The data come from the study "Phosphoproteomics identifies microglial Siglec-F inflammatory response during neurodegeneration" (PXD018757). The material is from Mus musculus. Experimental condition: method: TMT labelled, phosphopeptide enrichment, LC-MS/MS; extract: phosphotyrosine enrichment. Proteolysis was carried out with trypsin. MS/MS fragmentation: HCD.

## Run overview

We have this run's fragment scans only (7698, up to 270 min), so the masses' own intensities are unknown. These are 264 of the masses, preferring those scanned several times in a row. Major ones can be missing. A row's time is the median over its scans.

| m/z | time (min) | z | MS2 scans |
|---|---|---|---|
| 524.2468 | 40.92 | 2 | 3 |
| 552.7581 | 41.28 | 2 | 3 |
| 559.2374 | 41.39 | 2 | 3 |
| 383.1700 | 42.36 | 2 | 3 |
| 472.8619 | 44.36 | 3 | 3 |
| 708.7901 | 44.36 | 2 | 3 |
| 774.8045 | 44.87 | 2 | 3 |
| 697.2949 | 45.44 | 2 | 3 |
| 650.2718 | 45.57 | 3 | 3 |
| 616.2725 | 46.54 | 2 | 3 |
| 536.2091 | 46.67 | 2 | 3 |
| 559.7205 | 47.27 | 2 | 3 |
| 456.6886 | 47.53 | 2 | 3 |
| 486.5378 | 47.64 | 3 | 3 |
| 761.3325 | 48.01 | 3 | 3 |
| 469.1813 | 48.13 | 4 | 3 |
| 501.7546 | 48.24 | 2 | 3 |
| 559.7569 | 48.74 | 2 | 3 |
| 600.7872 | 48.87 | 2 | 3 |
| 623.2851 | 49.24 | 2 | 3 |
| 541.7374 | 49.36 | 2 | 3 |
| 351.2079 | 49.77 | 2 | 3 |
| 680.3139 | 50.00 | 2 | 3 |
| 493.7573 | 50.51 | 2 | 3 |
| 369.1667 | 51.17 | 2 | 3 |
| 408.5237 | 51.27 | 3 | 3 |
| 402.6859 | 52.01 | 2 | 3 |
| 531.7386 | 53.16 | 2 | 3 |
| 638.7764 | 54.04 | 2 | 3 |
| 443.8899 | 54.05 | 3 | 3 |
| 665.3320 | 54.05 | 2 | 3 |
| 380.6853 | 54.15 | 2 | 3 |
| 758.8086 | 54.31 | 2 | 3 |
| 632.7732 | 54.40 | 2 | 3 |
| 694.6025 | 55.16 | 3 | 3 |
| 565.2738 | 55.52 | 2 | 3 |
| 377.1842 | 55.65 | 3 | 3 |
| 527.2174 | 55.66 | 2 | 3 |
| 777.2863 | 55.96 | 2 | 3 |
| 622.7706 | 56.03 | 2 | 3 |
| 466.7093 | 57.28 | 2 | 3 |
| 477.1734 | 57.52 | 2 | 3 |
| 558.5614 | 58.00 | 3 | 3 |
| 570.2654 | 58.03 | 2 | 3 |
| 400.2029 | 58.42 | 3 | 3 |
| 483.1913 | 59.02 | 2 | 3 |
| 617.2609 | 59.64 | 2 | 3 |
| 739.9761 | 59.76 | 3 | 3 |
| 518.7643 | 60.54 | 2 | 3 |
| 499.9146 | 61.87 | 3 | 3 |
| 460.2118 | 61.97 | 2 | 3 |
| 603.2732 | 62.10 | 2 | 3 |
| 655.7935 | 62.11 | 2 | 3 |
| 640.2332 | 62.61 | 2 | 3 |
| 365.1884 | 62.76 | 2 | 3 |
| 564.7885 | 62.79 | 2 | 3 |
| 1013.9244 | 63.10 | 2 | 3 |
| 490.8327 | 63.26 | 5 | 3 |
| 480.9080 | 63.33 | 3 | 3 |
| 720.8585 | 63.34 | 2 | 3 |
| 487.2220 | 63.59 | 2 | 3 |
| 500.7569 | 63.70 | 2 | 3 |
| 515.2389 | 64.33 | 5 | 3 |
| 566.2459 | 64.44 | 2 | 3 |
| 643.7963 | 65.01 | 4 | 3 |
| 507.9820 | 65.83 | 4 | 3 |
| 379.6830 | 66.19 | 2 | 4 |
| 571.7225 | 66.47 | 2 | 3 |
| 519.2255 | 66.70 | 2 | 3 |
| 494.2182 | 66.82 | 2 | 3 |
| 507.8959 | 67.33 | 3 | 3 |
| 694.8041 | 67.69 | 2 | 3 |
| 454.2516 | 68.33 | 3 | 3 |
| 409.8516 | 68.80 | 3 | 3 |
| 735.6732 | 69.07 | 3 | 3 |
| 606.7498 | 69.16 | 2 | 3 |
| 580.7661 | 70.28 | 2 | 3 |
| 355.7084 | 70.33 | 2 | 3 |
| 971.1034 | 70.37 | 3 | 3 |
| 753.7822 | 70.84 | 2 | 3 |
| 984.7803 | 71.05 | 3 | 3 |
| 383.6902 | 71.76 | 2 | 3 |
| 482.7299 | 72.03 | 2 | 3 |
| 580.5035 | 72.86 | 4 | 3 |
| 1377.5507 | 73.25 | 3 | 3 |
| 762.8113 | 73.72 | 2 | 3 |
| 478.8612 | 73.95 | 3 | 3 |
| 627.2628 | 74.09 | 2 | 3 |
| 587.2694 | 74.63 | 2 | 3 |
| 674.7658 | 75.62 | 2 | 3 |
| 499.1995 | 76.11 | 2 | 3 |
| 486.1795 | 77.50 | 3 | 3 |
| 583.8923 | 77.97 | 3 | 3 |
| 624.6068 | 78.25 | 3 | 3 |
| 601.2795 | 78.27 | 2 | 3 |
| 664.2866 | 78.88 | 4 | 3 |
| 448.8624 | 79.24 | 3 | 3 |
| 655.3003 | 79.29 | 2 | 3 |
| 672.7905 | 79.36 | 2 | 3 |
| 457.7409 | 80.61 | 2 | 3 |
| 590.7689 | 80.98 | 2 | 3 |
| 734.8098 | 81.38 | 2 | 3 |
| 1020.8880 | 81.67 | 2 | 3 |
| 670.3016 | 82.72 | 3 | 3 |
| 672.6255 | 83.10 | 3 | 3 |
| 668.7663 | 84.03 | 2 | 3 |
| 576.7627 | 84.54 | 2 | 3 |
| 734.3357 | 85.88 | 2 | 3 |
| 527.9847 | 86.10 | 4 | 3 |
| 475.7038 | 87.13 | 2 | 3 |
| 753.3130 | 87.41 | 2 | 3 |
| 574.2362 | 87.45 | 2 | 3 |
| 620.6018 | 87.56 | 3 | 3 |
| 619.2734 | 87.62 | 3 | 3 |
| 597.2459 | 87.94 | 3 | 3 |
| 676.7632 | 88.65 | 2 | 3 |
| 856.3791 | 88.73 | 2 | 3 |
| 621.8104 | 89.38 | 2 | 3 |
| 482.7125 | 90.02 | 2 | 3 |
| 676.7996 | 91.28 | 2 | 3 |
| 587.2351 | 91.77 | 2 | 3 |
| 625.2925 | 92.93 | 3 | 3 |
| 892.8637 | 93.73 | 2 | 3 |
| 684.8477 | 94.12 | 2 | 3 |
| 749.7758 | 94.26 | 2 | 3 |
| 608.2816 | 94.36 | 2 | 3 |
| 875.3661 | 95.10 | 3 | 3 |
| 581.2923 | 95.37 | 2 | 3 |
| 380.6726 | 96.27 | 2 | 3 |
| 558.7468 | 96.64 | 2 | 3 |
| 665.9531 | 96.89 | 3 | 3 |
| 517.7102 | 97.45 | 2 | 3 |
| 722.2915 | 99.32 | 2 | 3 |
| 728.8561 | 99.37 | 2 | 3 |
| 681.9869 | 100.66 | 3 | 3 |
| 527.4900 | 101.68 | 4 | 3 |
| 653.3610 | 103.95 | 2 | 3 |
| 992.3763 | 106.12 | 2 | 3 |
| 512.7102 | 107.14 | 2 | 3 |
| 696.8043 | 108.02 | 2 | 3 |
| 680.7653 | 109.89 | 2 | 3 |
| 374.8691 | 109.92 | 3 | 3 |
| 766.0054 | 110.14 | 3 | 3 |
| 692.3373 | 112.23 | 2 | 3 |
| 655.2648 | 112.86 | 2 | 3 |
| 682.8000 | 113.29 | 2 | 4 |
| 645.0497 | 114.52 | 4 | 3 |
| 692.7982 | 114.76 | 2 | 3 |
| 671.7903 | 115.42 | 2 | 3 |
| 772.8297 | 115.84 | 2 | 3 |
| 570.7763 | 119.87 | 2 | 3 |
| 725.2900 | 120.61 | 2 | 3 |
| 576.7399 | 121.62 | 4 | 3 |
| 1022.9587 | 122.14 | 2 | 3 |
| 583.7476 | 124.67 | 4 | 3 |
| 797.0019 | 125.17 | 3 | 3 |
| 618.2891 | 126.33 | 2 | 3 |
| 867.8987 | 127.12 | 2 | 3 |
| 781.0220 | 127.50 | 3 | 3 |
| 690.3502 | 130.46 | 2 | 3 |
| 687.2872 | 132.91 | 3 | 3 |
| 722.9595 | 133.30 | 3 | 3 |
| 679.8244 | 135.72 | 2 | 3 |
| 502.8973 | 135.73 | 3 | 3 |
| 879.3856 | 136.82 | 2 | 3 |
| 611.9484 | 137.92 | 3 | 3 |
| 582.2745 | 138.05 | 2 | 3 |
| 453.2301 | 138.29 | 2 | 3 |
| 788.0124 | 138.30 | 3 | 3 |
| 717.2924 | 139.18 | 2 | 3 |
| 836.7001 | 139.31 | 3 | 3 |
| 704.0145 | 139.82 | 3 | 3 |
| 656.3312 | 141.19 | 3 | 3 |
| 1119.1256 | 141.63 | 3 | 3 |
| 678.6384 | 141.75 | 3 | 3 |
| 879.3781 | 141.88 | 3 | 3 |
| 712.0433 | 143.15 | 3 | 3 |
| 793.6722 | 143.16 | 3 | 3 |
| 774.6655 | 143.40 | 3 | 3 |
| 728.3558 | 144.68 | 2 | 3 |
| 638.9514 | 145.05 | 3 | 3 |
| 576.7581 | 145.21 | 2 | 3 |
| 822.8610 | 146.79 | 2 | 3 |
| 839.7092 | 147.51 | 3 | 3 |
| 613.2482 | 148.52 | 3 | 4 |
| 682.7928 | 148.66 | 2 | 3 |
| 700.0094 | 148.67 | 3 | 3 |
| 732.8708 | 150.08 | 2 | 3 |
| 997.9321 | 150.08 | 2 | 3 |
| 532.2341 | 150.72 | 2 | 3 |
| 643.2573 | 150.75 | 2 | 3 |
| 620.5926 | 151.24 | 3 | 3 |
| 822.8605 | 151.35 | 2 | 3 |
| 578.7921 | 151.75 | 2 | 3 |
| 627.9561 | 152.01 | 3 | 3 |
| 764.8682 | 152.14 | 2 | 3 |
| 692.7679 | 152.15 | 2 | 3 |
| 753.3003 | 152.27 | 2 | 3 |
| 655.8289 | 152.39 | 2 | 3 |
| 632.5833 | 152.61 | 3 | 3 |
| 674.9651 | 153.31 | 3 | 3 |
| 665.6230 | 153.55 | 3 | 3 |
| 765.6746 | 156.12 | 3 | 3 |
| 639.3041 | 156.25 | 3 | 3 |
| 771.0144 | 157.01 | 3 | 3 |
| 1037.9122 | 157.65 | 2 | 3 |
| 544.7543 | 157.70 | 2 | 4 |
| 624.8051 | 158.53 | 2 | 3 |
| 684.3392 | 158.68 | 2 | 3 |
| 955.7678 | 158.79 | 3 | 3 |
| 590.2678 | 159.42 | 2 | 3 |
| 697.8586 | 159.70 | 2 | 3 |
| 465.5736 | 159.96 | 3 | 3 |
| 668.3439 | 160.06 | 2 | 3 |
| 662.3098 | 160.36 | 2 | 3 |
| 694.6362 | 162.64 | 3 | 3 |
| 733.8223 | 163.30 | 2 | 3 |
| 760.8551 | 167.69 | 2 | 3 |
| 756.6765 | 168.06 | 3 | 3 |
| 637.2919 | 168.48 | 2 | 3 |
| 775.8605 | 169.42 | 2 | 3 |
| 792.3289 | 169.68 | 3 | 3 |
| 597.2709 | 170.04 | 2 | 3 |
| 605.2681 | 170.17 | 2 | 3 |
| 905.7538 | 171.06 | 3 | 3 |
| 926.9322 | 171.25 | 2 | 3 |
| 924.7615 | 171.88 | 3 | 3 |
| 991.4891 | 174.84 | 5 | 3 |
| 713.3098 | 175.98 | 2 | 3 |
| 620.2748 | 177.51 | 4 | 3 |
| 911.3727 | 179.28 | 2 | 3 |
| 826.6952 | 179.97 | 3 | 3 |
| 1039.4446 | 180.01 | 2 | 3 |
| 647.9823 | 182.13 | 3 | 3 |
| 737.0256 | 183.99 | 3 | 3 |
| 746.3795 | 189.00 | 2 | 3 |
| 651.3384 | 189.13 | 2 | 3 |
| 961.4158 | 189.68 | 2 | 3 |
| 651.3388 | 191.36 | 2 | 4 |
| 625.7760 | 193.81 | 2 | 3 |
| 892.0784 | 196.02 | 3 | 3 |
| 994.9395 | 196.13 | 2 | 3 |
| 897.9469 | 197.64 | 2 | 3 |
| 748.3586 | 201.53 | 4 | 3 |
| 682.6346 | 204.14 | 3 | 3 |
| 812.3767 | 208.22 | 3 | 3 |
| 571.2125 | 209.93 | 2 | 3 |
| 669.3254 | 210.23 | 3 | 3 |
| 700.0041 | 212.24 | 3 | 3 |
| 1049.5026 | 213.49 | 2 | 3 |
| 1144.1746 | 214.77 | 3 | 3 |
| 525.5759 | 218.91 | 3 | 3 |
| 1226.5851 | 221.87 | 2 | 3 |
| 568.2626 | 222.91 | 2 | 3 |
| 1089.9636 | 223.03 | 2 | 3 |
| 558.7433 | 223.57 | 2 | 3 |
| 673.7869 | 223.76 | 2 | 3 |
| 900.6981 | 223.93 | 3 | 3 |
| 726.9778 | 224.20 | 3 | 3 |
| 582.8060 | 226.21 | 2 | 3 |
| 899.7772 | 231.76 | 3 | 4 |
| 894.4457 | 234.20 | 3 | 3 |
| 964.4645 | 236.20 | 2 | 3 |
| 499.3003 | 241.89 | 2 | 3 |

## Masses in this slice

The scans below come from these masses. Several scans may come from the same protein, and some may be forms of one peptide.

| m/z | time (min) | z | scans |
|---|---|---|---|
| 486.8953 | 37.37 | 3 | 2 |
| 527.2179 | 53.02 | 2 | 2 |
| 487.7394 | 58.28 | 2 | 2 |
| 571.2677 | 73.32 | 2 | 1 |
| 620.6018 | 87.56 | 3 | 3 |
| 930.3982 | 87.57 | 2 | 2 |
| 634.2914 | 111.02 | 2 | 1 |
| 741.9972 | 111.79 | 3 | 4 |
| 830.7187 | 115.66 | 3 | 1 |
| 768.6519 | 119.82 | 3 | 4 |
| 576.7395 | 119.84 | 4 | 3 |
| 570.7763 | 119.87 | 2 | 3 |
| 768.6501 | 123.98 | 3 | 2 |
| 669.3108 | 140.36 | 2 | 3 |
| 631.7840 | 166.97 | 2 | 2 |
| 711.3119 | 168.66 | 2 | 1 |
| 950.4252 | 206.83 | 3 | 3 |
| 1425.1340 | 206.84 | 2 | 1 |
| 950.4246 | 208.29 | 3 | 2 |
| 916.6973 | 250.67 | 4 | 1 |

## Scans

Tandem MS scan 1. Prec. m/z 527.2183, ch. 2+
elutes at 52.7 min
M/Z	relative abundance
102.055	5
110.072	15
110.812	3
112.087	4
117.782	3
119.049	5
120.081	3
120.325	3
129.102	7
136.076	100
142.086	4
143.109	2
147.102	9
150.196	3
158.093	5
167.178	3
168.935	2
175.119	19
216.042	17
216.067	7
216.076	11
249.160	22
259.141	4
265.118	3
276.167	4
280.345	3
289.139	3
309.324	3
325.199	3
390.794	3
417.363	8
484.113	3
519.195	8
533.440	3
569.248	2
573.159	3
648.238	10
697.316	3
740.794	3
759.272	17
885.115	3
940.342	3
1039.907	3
Best candidate: LYEEY(ph)TR, very likely
Interpreted peaks: 175.119 -> y1, 276.167 -> y2, 519.195 -> y3, 648.238 -> y4, 940.342 -> y6, 158.093 -> y1-NH3, 759.272 -> y5-H2O, 259.141 -> b2-H2O, 249.160 -> a2, 102.055 -> Imm-E, 112.087 -> Imm-R-NH3, 136.076 -> Imm-Y, 216.042 -> Imm-Y(ph)

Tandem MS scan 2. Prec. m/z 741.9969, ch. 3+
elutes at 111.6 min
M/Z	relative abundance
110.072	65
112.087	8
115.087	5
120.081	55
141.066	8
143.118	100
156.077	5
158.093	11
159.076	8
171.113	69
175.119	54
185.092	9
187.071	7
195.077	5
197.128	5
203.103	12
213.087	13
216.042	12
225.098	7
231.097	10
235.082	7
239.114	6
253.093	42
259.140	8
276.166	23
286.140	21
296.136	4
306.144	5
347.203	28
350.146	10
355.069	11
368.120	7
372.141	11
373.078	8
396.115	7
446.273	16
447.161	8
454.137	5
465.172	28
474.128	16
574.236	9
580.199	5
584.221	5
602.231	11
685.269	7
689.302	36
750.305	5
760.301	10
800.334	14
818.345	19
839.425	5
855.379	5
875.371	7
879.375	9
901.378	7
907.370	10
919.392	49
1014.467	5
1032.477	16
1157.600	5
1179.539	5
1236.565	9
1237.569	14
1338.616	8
Best candidate: VADPDHDHTGFLTEY(ph)VATR, near certain
Interpreted peaks: 175.119 -> y1, 276.166 -> y2, 347.203 -> y3, 446.273 -> y4, 689.302 -> y5, 818.345 -> y6, 919.392 -> y7, 1032.477 -> y8, 1179.539 -> y9, 1236.565 -> y10, 171.113 -> b2, 286.140 -> b3, 750.305 -> b7, 158.093 -> y1-NH3, 259.140 -> y2-NH3, 800.334 -> y6-H2O, 901.378 -> y7-H2O, 1014.467 -> y8-H2O, 143.118 -> a2, 141.066 -> internal TG-H2O, 159.076 -> internal TG, 185.092 -> internal DP-CO, 187.071 -> internal AD, 203.103 -> internal TE-CO, 213.087 -> internal DP, 225.098 -> internal DH-CO, 231.097 -> internal TE, 239.114 -> internal HT, 253.093 -> internal DH, 296.136 -> internal HTG, 306.144 -> internal TGF, 350.146 -> internal PDH, 355.069 -> internal EY(ph)-H2O, 368.120 -> internal DHD, 373.078 -> internal EY(ph), 465.172 -> internal DPDH, 474.128 -> internal TEY(ph), 602.231 -> internal PDHDH, 110.072 -> Imm-H, 112.087 -> Imm-R-NH3, 120.081 -> Imm-F, 216.042 -> Imm-Y(ph), 1237.569 -> y10 M+1

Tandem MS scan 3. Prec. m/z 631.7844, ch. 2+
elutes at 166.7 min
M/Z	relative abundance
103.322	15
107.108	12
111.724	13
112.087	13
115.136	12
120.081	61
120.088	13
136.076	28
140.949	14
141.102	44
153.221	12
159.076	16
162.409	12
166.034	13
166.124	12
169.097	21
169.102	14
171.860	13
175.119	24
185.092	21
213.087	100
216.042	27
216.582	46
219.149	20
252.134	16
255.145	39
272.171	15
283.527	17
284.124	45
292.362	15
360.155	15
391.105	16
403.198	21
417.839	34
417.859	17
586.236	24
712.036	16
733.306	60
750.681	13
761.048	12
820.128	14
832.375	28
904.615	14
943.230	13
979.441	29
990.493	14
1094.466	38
Best candidate: APDFVFY(ph)APR, near certain
Interpreted peaks: 175.119 -> y1, 272.171 -> y2, 586.236 -> y4, 733.306 -> y5, 832.375 -> y6, 979.441 -> y7, 1094.466 -> y8, 169.097 -> b2, 284.124 -> b3, 255.145 -> y2-NH3, 141.102 -> a2, 185.092 -> internal PD-CO, 213.087 -> internal PD, 360.155 -> internal PDF, 391.105 -> internal FY(ph), 112.087 -> Imm-R-NH3, 120.081 -> Imm-F, 136.076 -> Imm-Y, 216.042 -> Imm-Y(ph)

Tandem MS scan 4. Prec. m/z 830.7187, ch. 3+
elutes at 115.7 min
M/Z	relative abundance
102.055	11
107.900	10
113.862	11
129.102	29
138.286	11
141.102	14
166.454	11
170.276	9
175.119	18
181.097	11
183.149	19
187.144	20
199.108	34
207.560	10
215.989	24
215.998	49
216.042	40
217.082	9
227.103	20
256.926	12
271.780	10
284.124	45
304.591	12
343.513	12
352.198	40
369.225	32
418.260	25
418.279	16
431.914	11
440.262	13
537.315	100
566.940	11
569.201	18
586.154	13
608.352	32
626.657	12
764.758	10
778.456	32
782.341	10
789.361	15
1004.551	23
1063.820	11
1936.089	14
Best candidate: LTDSKEDPIY(ph)DEPEGLAPAPPR, very likely
Interpreted peaks: 175.119 -> y1, 369.225 -> y3, 440.262 -> y4, 537.315 -> y5, 608.352 -> y6, 778.456 -> y8, 1004.551 -> y10, 789.361 -> b7, 352.198 -> y3-NH3, 187.144 -> a2, 284.124 -> internal PEG, 569.201 -> internal DPIY(ph), 102.055 -> Imm-E, 216.042 -> Imm-Y(ph)

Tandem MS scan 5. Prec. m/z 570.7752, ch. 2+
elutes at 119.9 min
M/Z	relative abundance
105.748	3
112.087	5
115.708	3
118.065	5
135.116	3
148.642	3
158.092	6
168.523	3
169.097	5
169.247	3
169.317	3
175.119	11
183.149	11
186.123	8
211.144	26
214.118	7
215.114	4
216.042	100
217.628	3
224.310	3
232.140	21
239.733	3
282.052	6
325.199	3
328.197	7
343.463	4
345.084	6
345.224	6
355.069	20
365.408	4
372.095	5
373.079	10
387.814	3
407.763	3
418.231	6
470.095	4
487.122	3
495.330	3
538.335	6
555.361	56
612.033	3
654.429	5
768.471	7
Best candidate: Y(ph)ENVPLIGR, near certain
Interpreted peaks: 175.119 -> y1, 232.140 -> y2, 345.224 -> y3, 555.361 -> y5, 654.429 -> y6, 768.471 -> y7, 373.079 -> b2, 487.122 -> b3, 158.092 -> y1-NH3, 215.114 -> y2-NH3, 328.197 -> y3-NH3, 538.335 -> y5-NH3, 355.069 -> b2-H2O, 470.095 -> b3-NH3, 216.042 -> a1, 345.084 -> a2, 183.149 -> internal PL-CO, 186.123 -> internal NV-CO, 211.144 -> internal PL, 214.118 -> internal NV, 112.087 -> Imm-R-NH3

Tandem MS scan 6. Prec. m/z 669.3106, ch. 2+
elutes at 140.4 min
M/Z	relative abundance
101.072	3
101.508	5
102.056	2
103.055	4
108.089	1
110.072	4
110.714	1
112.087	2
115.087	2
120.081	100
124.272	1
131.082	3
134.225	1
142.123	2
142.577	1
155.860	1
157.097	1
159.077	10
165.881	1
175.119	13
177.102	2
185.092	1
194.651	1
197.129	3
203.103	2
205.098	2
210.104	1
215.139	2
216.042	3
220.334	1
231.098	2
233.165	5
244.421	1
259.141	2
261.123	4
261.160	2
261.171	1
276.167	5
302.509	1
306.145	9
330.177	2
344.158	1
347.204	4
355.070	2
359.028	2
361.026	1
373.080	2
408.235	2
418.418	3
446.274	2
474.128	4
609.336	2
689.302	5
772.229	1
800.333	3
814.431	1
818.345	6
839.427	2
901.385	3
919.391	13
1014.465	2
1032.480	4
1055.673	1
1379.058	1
Against scan 2, this peptide measures about 886.36 Da lighter. Recurring here: that scan's y1, y2, y3, y4, y5, y6, y7 and y8.
Best candidate: TGFLTEY(ph)VATR, near certain
Interpreted peaks: 175.119 -> y1, 276.167 -> y2, 347.204 -> y3, 446.274 -> y4, 689.302 -> y5, 818.345 -> y6, 919.391 -> y7, 1032.480 -> y8, 159.077 -> b2, 306.145 -> b3, 259.141 -> y2-NH3, 330.177 -> y3-NH3, 800.333 -> y6-H2O, 901.385 -> y7-H2O, 1014.465 -> y8-H2O, 131.082 -> a2, 177.102 -> internal GF-CO, 197.129 -> internal LT-H2O, 203.103 -> internal TE-CO, 205.098 -> internal GF, 215.139 -> internal LT, 231.098 -> internal TE, 233.165 -> internal FL-CO, 261.160 -> internal FL, 355.070 -> internal EY(ph)-H2O, 373.080 -> internal EY(ph), 474.128 -> internal TEY(ph), 102.056 -> Imm-E, 112.087 -> Imm-R-NH3, 120.081 -> Imm-F, 216.042 -> Imm-Y(ph)

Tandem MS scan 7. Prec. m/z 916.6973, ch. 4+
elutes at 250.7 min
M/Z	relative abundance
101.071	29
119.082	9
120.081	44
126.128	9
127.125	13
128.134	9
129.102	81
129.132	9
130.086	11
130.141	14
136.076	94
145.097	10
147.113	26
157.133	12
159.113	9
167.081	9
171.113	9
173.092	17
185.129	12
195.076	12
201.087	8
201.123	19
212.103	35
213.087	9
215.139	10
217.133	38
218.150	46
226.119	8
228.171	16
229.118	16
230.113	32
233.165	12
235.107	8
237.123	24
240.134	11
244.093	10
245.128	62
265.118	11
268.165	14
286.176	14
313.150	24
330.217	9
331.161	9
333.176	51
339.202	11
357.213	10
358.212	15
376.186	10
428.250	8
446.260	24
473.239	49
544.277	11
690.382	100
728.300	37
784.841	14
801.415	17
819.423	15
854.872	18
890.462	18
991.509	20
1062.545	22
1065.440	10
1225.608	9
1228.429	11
Best candidate: VKVENHY(ph)DFQDIASVVALTQTYATAEPFIDAK, very likely
Interpreted peaks: 147.113 -> y1, 218.150 -> y2, 333.176 -> y3, 446.260 -> y4, 690.382 -> y6, 819.423 -> y7, 890.462 -> y8, 991.509 -> y9, 1062.545 -> y10, 1225.608 -> y11, 228.171 -> b2, 1065.440 -> b8, 728.300 -> b11++, 784.841 -> b12++, 129.102 -> y1-H2O, 130.086 -> y1-NH3, 201.123 -> y2-NH3, 428.250 -> y4-H2O, 801.415 -> y7-H2O, 854.872 -> b14-H2O++, 145.097 -> internal AT-CO, 157.133 -> internal IA-CO, 171.113 -> internal VA, 173.092 -> internal AT, 185.129 -> internal IA, 201.087 -> internal AE, 212.103 -> internal TQ-H2O, 215.139 -> internal LT, 217.133 -> internal PF-CO, 229.118 -> internal VE, 230.113 -> internal TQ, 235.107 -> internal YA, 237.123 -> internal TY-CO, 244.093 -> internal EN, 245.128 -> internal PF, 265.118 -> internal TY, 268.165 -> internal SVV-H2O, 286.176 -> internal SVV, 313.150 -> internal TQT-H2O, 331.161 -> internal TQT, 339.202 -> internal KVE-H2O, 357.213 -> internal KVE, 358.212 -> internal PFI, 376.186 -> internal FID, 473.239 -> internal PFID, 544.277 -> internal PFIDA, 101.071 -> Imm-Q, 120.081 -> Imm-F, 136.076 -> Imm-Y

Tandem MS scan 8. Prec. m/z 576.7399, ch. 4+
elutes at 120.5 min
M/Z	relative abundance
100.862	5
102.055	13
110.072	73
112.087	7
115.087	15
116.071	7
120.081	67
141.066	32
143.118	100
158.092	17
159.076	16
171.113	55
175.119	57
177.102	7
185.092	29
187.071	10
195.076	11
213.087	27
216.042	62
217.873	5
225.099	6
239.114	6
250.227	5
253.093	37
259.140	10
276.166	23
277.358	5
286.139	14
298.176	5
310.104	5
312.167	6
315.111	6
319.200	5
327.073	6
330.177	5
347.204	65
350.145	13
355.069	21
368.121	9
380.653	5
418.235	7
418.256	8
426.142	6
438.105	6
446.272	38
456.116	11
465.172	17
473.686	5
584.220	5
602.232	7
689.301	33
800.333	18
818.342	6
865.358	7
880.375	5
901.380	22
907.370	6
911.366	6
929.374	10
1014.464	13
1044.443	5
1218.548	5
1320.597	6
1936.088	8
Against scan 2, the neutral mass is about 79.96 Da heavier. Shared peaks include scan 2's b2, b3, y1, y2, y3, y4, y5 and y6.
Best candidate: VADPDHDHTGFLT(ph)EY(ph)VATR, very likely
Interpreted peaks: 175.119 -> y1, 276.166 -> y2, 347.204 -> y3, 446.272 -> y4, 689.301 -> y5, 818.342 -> y6, 171.113 -> b2, 286.139 -> b3, 158.092 -> y1-NH3, 259.140 -> y2-NH3, 330.177 -> y3-NH3, 800.333 -> y6-H2O, 901.380 -> y7-H3PO4, 1014.464 -> y8-H3PO4, 1218.548 -> y10-H3PO4, 143.118 -> a2, 141.066 -> internal TG-H2O, 159.076 -> internal TG, 185.092 -> internal DP-CO, 187.071 -> internal AD, 213.087 -> internal DP, 225.099 -> internal DH-CO, 239.114 -> internal HT, 253.093 -> internal DH, 350.145 -> internal PDH, 368.121 -> internal DHD, 465.172 -> internal DPDH, 602.232 -> internal PDHDH, 102.055 -> Imm-E, 110.072 -> Imm-H, 112.087 -> Imm-R-NH3, 120.081 -> Imm-F, 216.042 -> Imm-Y(ph)

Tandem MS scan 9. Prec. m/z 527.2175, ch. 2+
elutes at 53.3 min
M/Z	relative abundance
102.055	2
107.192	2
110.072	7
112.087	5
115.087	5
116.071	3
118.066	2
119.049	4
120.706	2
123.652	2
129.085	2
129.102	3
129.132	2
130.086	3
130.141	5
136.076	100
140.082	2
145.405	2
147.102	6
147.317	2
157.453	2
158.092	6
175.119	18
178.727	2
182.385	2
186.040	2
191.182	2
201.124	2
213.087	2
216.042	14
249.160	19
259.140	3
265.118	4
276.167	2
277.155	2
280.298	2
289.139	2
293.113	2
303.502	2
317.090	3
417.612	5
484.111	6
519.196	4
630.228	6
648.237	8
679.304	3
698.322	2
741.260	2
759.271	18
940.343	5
The same precursor as scan 1. Recurring here: that scan's y1, y2, y3, y4 and y6.
Best candidate: LYEEY(ph)TR, near certain
Interpreted peaks: 175.119 -> y1, 276.167 -> y2, 519.196 -> y3, 648.237 -> y4, 940.343 -> y6, 277.155 -> b2, 158.092 -> y1-NH3, 630.228 -> y4-H2O, 759.271 -> y5-H2O, 249.160 -> a2, 265.118 -> internal YE-CO, 293.113 -> internal YE, 102.055 -> Imm-E, 112.087 -> Imm-R-NH3, 136.076 -> Imm-Y, 216.042 -> Imm-Y(ph)

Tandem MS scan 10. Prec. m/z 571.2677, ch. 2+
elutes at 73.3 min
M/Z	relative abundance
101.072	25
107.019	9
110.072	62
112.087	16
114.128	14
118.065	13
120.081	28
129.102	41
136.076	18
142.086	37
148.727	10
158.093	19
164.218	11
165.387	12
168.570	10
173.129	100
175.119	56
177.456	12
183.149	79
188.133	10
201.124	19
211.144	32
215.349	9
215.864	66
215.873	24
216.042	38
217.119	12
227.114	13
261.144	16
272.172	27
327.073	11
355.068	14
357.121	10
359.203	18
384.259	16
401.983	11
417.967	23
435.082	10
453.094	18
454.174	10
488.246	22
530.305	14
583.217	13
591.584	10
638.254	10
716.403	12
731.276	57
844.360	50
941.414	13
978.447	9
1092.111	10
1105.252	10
Best candidate: TVPLY(ph)ESPR, near certain
Interpreted peaks: 175.119 -> y1, 272.172 -> y2, 359.203 -> y3, 488.246 -> y4, 731.276 -> y5, 844.360 -> y6, 941.414 -> y7, 201.124 -> b2, 158.093 -> y1-NH3, 173.129 -> a2, 454.174 -> internal PLY(ph), 583.217 -> internal PLY(ph)E, 112.087 -> Imm-R-NH3, 136.076 -> Imm-Y, 216.042 -> Imm-Y(ph)

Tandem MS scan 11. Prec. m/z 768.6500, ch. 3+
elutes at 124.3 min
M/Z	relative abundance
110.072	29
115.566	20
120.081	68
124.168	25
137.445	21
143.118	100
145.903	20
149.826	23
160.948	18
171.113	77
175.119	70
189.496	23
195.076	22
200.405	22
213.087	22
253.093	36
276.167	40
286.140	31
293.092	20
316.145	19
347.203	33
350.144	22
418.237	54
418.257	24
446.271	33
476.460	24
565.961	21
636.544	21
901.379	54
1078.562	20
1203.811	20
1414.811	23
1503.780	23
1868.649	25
The same neutral mass as scan 8, in a different charge state, but 4 min later. Recurring here: scan 8's b2, b3, y1, y2, y3 and y4.
Best candidate: VADPDHDHTGFLT(ph)EY(ph)VATR, very likely
Interpreted peaks: 175.119 -> y1, 276.167 -> y2, 347.203 -> y3, 446.271 -> y4, 171.113 -> b2, 286.140 -> b3, 901.379 -> y7-H3PO4, 143.118 -> a2, 213.087 -> internal DP, 253.093 -> internal DH, 350.144 -> internal PDH, 110.072 -> Imm-H, 120.081 -> Imm-F

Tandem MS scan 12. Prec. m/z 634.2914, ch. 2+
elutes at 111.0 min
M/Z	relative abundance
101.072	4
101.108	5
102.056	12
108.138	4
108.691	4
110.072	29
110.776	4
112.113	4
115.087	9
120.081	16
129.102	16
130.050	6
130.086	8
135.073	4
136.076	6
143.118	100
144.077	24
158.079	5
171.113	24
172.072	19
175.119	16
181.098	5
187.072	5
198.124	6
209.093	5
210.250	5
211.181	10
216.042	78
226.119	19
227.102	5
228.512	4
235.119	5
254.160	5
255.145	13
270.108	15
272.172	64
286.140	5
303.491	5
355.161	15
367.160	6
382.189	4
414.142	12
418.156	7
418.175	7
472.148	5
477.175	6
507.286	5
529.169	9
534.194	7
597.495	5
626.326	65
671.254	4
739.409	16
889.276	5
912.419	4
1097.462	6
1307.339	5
Best candidate: GLY(ph)DLPQEPR, near certain
Interpreted peaks: 175.119 -> y1, 272.172 -> y2, 626.326 -> y5, 739.409 -> y6, 1097.462 -> y8, 171.113 -> b2, 414.142 -> b3, 529.169 -> b4, 254.160 -> y2-H2O, 255.145 -> y2-NH3, 143.118 -> a2, 198.124 -> internal PQ-CO, 209.093 -> internal EP-H2O, 226.119 -> internal PQ, 227.102 -> internal EP, 355.161 -> internal PQE, 472.148 -> internal LY(ph)D, 101.072 -> Imm-Q, 102.056 -> Imm-E, 136.076 -> Imm-Y, 216.042 -> Imm-Y(ph)

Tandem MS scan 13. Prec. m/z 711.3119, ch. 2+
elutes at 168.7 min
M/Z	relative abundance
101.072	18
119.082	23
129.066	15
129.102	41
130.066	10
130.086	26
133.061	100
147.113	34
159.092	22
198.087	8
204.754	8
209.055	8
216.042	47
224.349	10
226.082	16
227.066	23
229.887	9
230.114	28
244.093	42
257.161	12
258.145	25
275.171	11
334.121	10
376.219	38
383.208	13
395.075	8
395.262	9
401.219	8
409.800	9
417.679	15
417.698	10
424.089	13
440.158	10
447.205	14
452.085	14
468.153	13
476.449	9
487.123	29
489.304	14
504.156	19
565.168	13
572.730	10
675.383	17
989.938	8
Best candidate: DQY(ph)LM(ox)WLTQK, near certain
Interpreted peaks: 147.113 -> y1, 275.171 -> y2, 376.219 -> y3, 489.304 -> y4, 675.383 -> y5, 244.093 -> b2, 487.123 -> b3, 129.102 -> y1-H2O, 130.086 -> y1-NH3, 257.161 -> y2-H2O, 258.145 -> y2-NH3, 226.082 -> b2-H2O, 227.066 -> b2-NH3, 383.208 -> internal WLT-H2O, 401.219 -> internal WLT, 447.205 -> internal LM(ox)W, 504.156 -> internal Y(ph)LM(ox), 101.072 -> Imm-Q, 159.092 -> Imm-W, 216.042 -> Imm-Y(ph)

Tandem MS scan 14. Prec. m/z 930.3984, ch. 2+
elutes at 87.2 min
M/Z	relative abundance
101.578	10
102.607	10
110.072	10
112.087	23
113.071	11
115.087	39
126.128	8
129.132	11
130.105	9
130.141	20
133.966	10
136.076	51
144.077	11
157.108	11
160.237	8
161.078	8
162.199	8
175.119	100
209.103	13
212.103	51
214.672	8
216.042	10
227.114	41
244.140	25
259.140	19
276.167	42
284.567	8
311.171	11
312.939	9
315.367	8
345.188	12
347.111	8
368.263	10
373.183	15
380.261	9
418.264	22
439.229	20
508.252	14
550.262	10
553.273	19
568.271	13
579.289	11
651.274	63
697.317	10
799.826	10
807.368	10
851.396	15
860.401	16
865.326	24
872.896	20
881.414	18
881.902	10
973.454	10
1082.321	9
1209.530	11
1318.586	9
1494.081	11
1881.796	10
Best candidate: SREYDRLY(ph)EEYTR, near certain
Interpreted peaks: 175.119 -> y1, 276.167 -> y2, 439.229 -> y3, 568.271 -> y4, 697.317 -> y5, 1209.530 -> y8, 244.140 -> b2, 373.183 -> b3, 651.274 -> b5, 807.368 -> b6, 157.108 -> y1-H2O, 259.140 -> y2-NH3, 550.262 -> y4-H2O, 799.826 -> y11-H2O++, 227.114 -> b2-NH3, 345.188 -> a3, 881.414 -> precursor-H3PO4++, 112.087 -> Imm-R-NH3, 136.076 -> Imm-Y, 216.042 -> Imm-Y(ph)

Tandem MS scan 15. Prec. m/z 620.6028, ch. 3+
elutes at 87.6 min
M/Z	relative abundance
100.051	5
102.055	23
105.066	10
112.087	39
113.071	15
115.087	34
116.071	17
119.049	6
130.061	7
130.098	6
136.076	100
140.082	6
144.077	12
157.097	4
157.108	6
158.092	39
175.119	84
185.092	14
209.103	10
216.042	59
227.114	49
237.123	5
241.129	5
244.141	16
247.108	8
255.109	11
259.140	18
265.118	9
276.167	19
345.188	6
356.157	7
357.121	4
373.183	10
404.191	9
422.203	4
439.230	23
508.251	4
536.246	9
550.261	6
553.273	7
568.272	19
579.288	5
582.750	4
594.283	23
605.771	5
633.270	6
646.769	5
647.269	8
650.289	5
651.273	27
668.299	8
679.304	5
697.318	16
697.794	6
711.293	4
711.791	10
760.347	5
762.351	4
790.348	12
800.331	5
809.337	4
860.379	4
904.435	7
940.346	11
Same neutral mass as scan 14, in a different charge state and at about the same time. Shared peaks include that scan's b2, b3, b5, y1, y2, y3, y4 and y5.
Best candidate: SREYDRLY(ph)EEYTR, near certain
Interpreted peaks: 175.119 -> y1, 276.167 -> y2, 439.230 -> y3, 568.272 -> y4, 697.318 -> y5, 940.346 -> y6, 244.141 -> b2, 373.183 -> b3, 536.246 -> b4, 651.273 -> b5, 404.191 -> b6++, 646.769 -> b9++, 711.293 -> b10++, 157.108 -> y1-H2O, 158.092 -> y1-NH3, 259.140 -> y2-NH3, 422.203 -> y3-NH3, 550.261 -> y4-H2O, 679.304 -> y5-H2O, 227.114 -> b2-NH3, 356.157 -> b3-NH3, 790.348 -> b6-NH3, 345.188 -> a3, 508.251 -> a4, 237.123 -> internal YT-CO, 247.108 -> internal YT-H2O, 265.118 -> internal YT, 357.121 -> internal LY(ph), 102.055 -> Imm-E, 112.087 -> Imm-R-NH3, 136.076 -> Imm-Y, 216.042 -> Imm-Y(ph), 647.269 -> b9++ M+1

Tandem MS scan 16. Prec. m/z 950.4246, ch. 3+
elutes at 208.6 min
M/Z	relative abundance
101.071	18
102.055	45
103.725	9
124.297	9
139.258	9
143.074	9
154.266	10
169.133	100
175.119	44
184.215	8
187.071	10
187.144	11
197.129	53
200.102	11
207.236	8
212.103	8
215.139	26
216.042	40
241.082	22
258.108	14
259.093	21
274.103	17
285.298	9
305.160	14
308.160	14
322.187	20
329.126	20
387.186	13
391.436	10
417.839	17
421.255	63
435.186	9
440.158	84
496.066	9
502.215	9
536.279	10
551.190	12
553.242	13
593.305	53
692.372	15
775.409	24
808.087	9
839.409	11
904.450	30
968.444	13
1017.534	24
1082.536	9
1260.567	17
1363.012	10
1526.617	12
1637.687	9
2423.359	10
Best candidate: ITGDLDAGAQEEEPVY(ph)IEM(ox)VGDVFR, very likely
Interpreted peaks: 175.119 -> y1, 322.187 -> y2, 421.255 -> y3, 536.279 -> y4, 593.305 -> y5, 692.372 -> y6, 839.409 -> y7, 968.444 -> y8, 215.139 -> b2, 387.186 -> b4, 305.160 -> y2-NH3, 775.409 -> y7-CH4SO, 904.450 -> y8-CH4SO, 1017.534 -> y9-CH4SO, 1260.567 -> y10-CH4SO, 197.129 -> b2-H2O, 187.144 -> a2, 200.102 -> internal AGA, 274.103 -> internal TGD, 440.158 -> internal PVY(ph), 553.242 -> internal PVY(ph)I, 101.071 -> Imm-Q, 102.055 -> Imm-E, 216.042 -> Imm-Y(ph)

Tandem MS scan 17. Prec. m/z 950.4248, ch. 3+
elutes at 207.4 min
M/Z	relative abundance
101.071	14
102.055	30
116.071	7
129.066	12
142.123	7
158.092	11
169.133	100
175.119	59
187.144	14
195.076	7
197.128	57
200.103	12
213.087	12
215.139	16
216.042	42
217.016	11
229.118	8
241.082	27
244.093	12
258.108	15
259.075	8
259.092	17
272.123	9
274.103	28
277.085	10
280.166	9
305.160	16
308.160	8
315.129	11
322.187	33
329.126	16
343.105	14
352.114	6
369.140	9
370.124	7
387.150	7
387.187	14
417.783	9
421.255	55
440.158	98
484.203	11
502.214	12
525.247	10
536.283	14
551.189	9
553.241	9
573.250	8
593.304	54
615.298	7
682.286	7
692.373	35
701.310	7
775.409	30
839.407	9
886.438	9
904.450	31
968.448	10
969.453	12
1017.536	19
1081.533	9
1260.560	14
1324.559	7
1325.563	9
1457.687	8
The same precursor as scan 16. The peaks in common include scan 16's y1, y2, y3, y4, y5, y6, y7 and y8.
Best candidate: ITGDLDAGAQEEEPVY(ph)IEM(ox)VGDVFR, near certain
Interpreted peaks: 175.119 -> y1, 322.187 -> y2, 421.255 -> y3, 536.283 -> y4, 593.304 -> y5, 692.373 -> y6, 839.407 -> y7, 968.448 -> y8, 1081.533 -> y9, 1324.559 -> y10, 215.139 -> b2, 387.187 -> b4, 615.298 -> b6, 158.092 -> y1-NH3, 305.160 -> y2-NH3, 775.409 -> y7-CH4SO, 904.450 -> y8-CH4SO, 1017.536 -> y9-CH4SO, 1260.560 -> y10-CH4SO, 197.128 -> b2-H2O, 187.144 -> a2, 200.103 -> internal AGA, 244.093 -> internal DAG, 272.123 -> internal VGD, 274.103 -> internal TGD, 315.129 -> internal DAGA, 369.140 -> internal QEE-H2O, 387.150 -> internal QEE, 440.158 -> internal PVY(ph), 553.241 -> internal PVY(ph)I, 682.286 -> internal PVY(ph)IE, 101.071 -> Imm-Q, 102.055 -> Imm-E, 216.042 -> Imm-Y(ph), 969.453 -> y8 M+1, 1325.563 -> y10 M+1

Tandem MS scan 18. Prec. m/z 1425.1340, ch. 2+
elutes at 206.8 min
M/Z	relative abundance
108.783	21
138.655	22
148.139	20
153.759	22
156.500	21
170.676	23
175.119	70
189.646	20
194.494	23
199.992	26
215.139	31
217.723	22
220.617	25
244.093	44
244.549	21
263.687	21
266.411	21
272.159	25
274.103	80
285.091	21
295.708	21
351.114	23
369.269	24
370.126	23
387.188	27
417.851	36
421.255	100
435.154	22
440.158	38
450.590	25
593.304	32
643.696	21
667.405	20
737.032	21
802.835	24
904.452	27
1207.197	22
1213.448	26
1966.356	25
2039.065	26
Same neutral mass as scan 17, in a different charge state. Shared peaks include that scan's b2, b4, y1, y3 and y5.
Best candidate: ITGDLDAGAQEEEPVY(ph)IEM(ox)VGDVFR, very likely
Interpreted peaks: 175.119 -> y1, 421.255 -> y3, 593.304 -> y5, 215.139 -> b2, 272.159 -> b3, 387.188 -> b4, 904.452 -> y8-CH4SO, 244.093 -> internal DAG, 274.103 -> internal TGD, 440.158 -> internal PVY(ph)

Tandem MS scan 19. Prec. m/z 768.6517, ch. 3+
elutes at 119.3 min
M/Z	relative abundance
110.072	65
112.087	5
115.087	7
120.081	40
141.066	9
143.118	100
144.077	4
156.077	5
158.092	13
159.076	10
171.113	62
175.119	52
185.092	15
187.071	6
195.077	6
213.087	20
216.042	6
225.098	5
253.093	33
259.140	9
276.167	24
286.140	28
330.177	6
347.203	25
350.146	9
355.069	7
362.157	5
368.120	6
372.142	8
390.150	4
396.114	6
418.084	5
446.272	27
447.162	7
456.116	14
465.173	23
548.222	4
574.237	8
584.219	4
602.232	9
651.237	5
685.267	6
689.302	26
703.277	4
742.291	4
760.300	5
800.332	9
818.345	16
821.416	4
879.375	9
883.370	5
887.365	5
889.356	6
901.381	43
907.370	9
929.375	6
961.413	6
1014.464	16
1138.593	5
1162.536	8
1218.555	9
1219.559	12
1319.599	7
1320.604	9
The same neutral mass as scan 8, in a different charge state. The peaks in common include scan 8's b2, b3, y1, y2, y3, y4, y5 and y6.
Best candidate: VADPDHDHTGFLT(ph)EY(ph)VATR, near certain
Interpreted peaks: 175.119 -> y1, 276.167 -> y2, 347.203 -> y3, 446.272 -> y4, 689.302 -> y5, 818.345 -> y6, 171.113 -> b2, 286.140 -> b3, 887.365 -> b8, 158.092 -> y1-NH3, 259.140 -> y2-NH3, 330.177 -> y3-NH3, 800.332 -> y6-H2O, 901.381 -> y7-H3PO4, 1014.464 -> y8-H3PO4, 1218.555 -> y10-H3PO4, 1319.599 -> y11-H3PO4, 143.118 -> a2, 141.066 -> internal TG-H2O, 159.076 -> internal TG, 185.092 -> internal DP-CO, 187.071 -> internal AD, 213.087 -> internal DP, 225.098 -> internal DH-CO, 253.093 -> internal DH, 350.146 -> internal PDH, 368.120 -> internal DHD, 390.150 -> internal HDH, 465.173 -> internal DPDH, 602.232 -> internal PDHDH, 703.277 -> internal PDHDHT, 110.072 -> Imm-H, 112.087 -> Imm-R-NH3, 120.081 -> Imm-F, 216.042 -> Imm-Y(ph), 1219.559 -> y10-H3PO4 M+1, 1320.604 -> y11-H3PO4 M+1

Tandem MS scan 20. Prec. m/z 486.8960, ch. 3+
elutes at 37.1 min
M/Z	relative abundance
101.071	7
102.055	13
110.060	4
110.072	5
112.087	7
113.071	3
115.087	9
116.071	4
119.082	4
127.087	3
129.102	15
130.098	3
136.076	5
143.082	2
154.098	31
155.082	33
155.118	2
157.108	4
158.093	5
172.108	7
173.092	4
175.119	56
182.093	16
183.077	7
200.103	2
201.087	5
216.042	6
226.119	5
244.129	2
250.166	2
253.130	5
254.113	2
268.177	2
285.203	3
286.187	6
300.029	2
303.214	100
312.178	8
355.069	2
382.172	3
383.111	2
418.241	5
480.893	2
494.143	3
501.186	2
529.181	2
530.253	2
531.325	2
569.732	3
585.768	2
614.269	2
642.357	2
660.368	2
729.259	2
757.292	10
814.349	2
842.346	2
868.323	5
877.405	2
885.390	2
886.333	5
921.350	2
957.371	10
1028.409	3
Best candidate: QAAEY(ph)REIDKR, near certain
Interpreted peaks: 175.119 -> y1, 303.214 -> y2, 418.241 -> y3, 531.325 -> y4, 660.368 -> y5, 530.253 -> y7++, 200.103 -> b2, 157.108 -> y1-H2O, 158.093 -> y1-NH3, 285.203 -> y2-H2O, 286.187 -> y2-NH3, 642.357 -> y5-H2O, 585.768 -> y8-H2O++, 182.093 -> b2-H2O, 183.077 -> b2-NH3, 253.130 -> b3-H2O, 254.113 -> b3-NH3, 382.172 -> b4-H2O, 569.732 -> b9-H2O++, 101.071 -> a1, 172.108 -> a2, 480.893 -> precursor-H2O+++, 115.087 -> internal AA-CO, 143.082 -> internal AA, 173.092 -> internal AE-CO, 201.087 -> internal AE, 244.129 -> internal DK, 529.181 -> internal EY(ph)R, 102.055 -> Imm-E, 112.087 -> Imm-R-NH3, 136.076 -> Imm-Y, 216.042 -> Imm-Y(ph)

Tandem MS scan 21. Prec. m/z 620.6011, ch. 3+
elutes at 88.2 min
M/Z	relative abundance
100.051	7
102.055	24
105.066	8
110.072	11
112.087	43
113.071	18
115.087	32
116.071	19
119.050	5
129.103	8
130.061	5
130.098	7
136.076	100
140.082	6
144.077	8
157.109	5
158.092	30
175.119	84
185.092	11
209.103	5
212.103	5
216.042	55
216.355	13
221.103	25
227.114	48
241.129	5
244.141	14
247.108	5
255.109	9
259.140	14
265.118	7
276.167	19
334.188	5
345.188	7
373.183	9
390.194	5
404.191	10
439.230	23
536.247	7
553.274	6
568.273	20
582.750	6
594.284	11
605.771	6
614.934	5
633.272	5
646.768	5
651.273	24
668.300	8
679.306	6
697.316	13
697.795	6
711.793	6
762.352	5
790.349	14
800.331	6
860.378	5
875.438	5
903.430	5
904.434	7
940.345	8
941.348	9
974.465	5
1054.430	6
The same neutral mass as scan 14, at another charge. The peaks in common include that scan's b2, b3, b5, y1, y2, y3, y4 and y5.
Best candidate: SREYDRLY(ph)EEYTR, near certain
Interpreted peaks: 175.119 -> y1, 276.167 -> y2, 439.230 -> y3, 568.273 -> y4, 697.316 -> y5, 940.345 -> y6, 244.141 -> b2, 373.183 -> b3, 536.247 -> b4, 651.273 -> b5, 404.191 -> b6++, 646.768 -> b9++, 157.109 -> y1-H2O, 158.092 -> y1-NH3, 259.140 -> y2-NH3, 679.306 -> y5-H2O, 227.114 -> b2-NH3, 790.349 -> b6-NH3, 903.430 -> b7-NH3, 345.188 -> a3, 614.934 -> precursor-NH3+++, 247.108 -> internal YT-H2O, 265.118 -> internal YT, 102.055 -> Imm-E, 112.087 -> Imm-R-NH3, 136.076 -> Imm-Y, 216.042 -> Imm-Y(ph), 941.348 -> y6 M+1

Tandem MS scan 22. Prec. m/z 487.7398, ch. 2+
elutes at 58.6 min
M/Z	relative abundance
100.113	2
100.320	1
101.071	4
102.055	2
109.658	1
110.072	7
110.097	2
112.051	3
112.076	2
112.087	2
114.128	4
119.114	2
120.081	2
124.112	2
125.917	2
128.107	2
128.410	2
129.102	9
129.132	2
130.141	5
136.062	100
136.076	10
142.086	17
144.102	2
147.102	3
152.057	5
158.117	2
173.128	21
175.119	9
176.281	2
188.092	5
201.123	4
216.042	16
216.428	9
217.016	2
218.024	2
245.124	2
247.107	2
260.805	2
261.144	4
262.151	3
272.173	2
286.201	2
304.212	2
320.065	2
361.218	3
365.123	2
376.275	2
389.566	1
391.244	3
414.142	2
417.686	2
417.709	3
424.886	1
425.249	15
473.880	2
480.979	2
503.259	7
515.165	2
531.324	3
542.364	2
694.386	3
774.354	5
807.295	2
Best candidate: TVY(ph)AVVSR, near certain
Interpreted peaks: 175.119 -> y1, 262.151 -> y2, 361.218 -> y3, 531.324 -> y5, 774.354 -> y6, 201.123 -> b2, 245.124 -> y2-NH3, 173.128 -> a2, 112.087 -> Imm-R-NH3, 136.076 -> Imm-Y, 216.042 -> Imm-Y(ph)

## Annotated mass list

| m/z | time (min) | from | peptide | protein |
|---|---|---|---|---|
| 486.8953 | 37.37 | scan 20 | QAAEY(ph)REIDKR | Pik3r1 |
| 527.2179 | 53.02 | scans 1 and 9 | LYEEY(ph)TR | Pik3r1 (or a close relative) |
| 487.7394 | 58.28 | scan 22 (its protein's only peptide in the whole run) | TVY(ph)AVVSR | Cd84 (rests on one peptide) |
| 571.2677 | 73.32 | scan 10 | TVPLY(ph)ESPR | Ddb1 |
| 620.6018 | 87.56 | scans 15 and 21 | SREYDRLY(ph)EEYTR | Pik3r1 |
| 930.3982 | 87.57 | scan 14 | SREYDRLY(ph)EEYTR | Pik3r1 |
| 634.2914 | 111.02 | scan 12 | GLY(ph)DLPQEPR | Dok1 |
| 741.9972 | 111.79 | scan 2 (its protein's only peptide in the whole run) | VADPDHDHTGFLTEY(ph)VATR | Mapk1 (rests on one peptide) |
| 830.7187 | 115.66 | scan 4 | LTDSKEDPIY(ph)DEPEGLAPAPPR | Dok1 |
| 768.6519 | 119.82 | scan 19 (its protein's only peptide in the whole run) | VADPDHDHTGFLT(ph)EY(ph)VATR | Mapk1 (rests on one peptide) |
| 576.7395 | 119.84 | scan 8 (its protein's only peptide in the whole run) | VADPDHDHTGFLT(ph)EY(ph)VATR | Mapk1 (rests on one peptide) |
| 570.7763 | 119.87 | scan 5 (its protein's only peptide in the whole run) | Y(ph)ENVPLIGR | Ttyh2 (rests on one peptide) |
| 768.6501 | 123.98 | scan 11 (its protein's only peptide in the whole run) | VADPDHDHTGFLT(ph)EY(ph)VATR | Mapk1 (rests on one peptide) |
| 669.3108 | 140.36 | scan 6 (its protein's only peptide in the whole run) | TGFLTEY(ph)VATR | Mapk1 (or a close relative) (rests on one peptide) |
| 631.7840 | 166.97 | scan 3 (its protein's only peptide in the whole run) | APDFVFY(ph)APR | Ezr (or a close relative) (rests on one peptide) |
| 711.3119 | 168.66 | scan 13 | DQY(ph)LM(ox)WLTQK | Pik3r1 |
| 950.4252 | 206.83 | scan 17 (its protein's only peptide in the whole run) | ITGDLDAGAQEEEPVY(ph)IEM(ox)VGDVFR | Nyap1 (rests on one peptide) |
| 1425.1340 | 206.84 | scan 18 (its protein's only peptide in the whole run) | ITGDLDAGAQEEEPVY(ph)IEM(ox)VGDVFR | Nyap1 (rests on one peptide) |
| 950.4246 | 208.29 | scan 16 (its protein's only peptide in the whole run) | ITGDLDAGAQEEEPVY(ph)IEM(ox)VGDVFR | Nyap1 (rests on one peptide) |
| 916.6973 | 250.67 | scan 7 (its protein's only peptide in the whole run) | VKVENHY(ph)DFQDIASVVALTQTYATAEPFIDAK | Syn2 (rests on one peptide) |

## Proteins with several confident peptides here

- Scans 1, 9, 13, 14, 15, 20 and 21: 4 peptides of Phosphatidylinositol 3-kinase regulatory subunit alpha (Pik3r1, P26450). These scans cover residues 460-472, 552-562 and 578-587 of its 724 residues. 1 of the peptides could also come from a close relative.
- Scans 2, 6, 8, 11 and 19: 2 peptides of Mitogen-activated protein kinase 1 (Mapk1, P63085). These scans cover residues 171-189 of its 358 residues. 1 of the peptides could also come from a close relative.
- Scans 4 and 12: 2 peptides of Docking protein 1 (Dok1, P97465). These scans cover residues 352-383 of its 482 residues.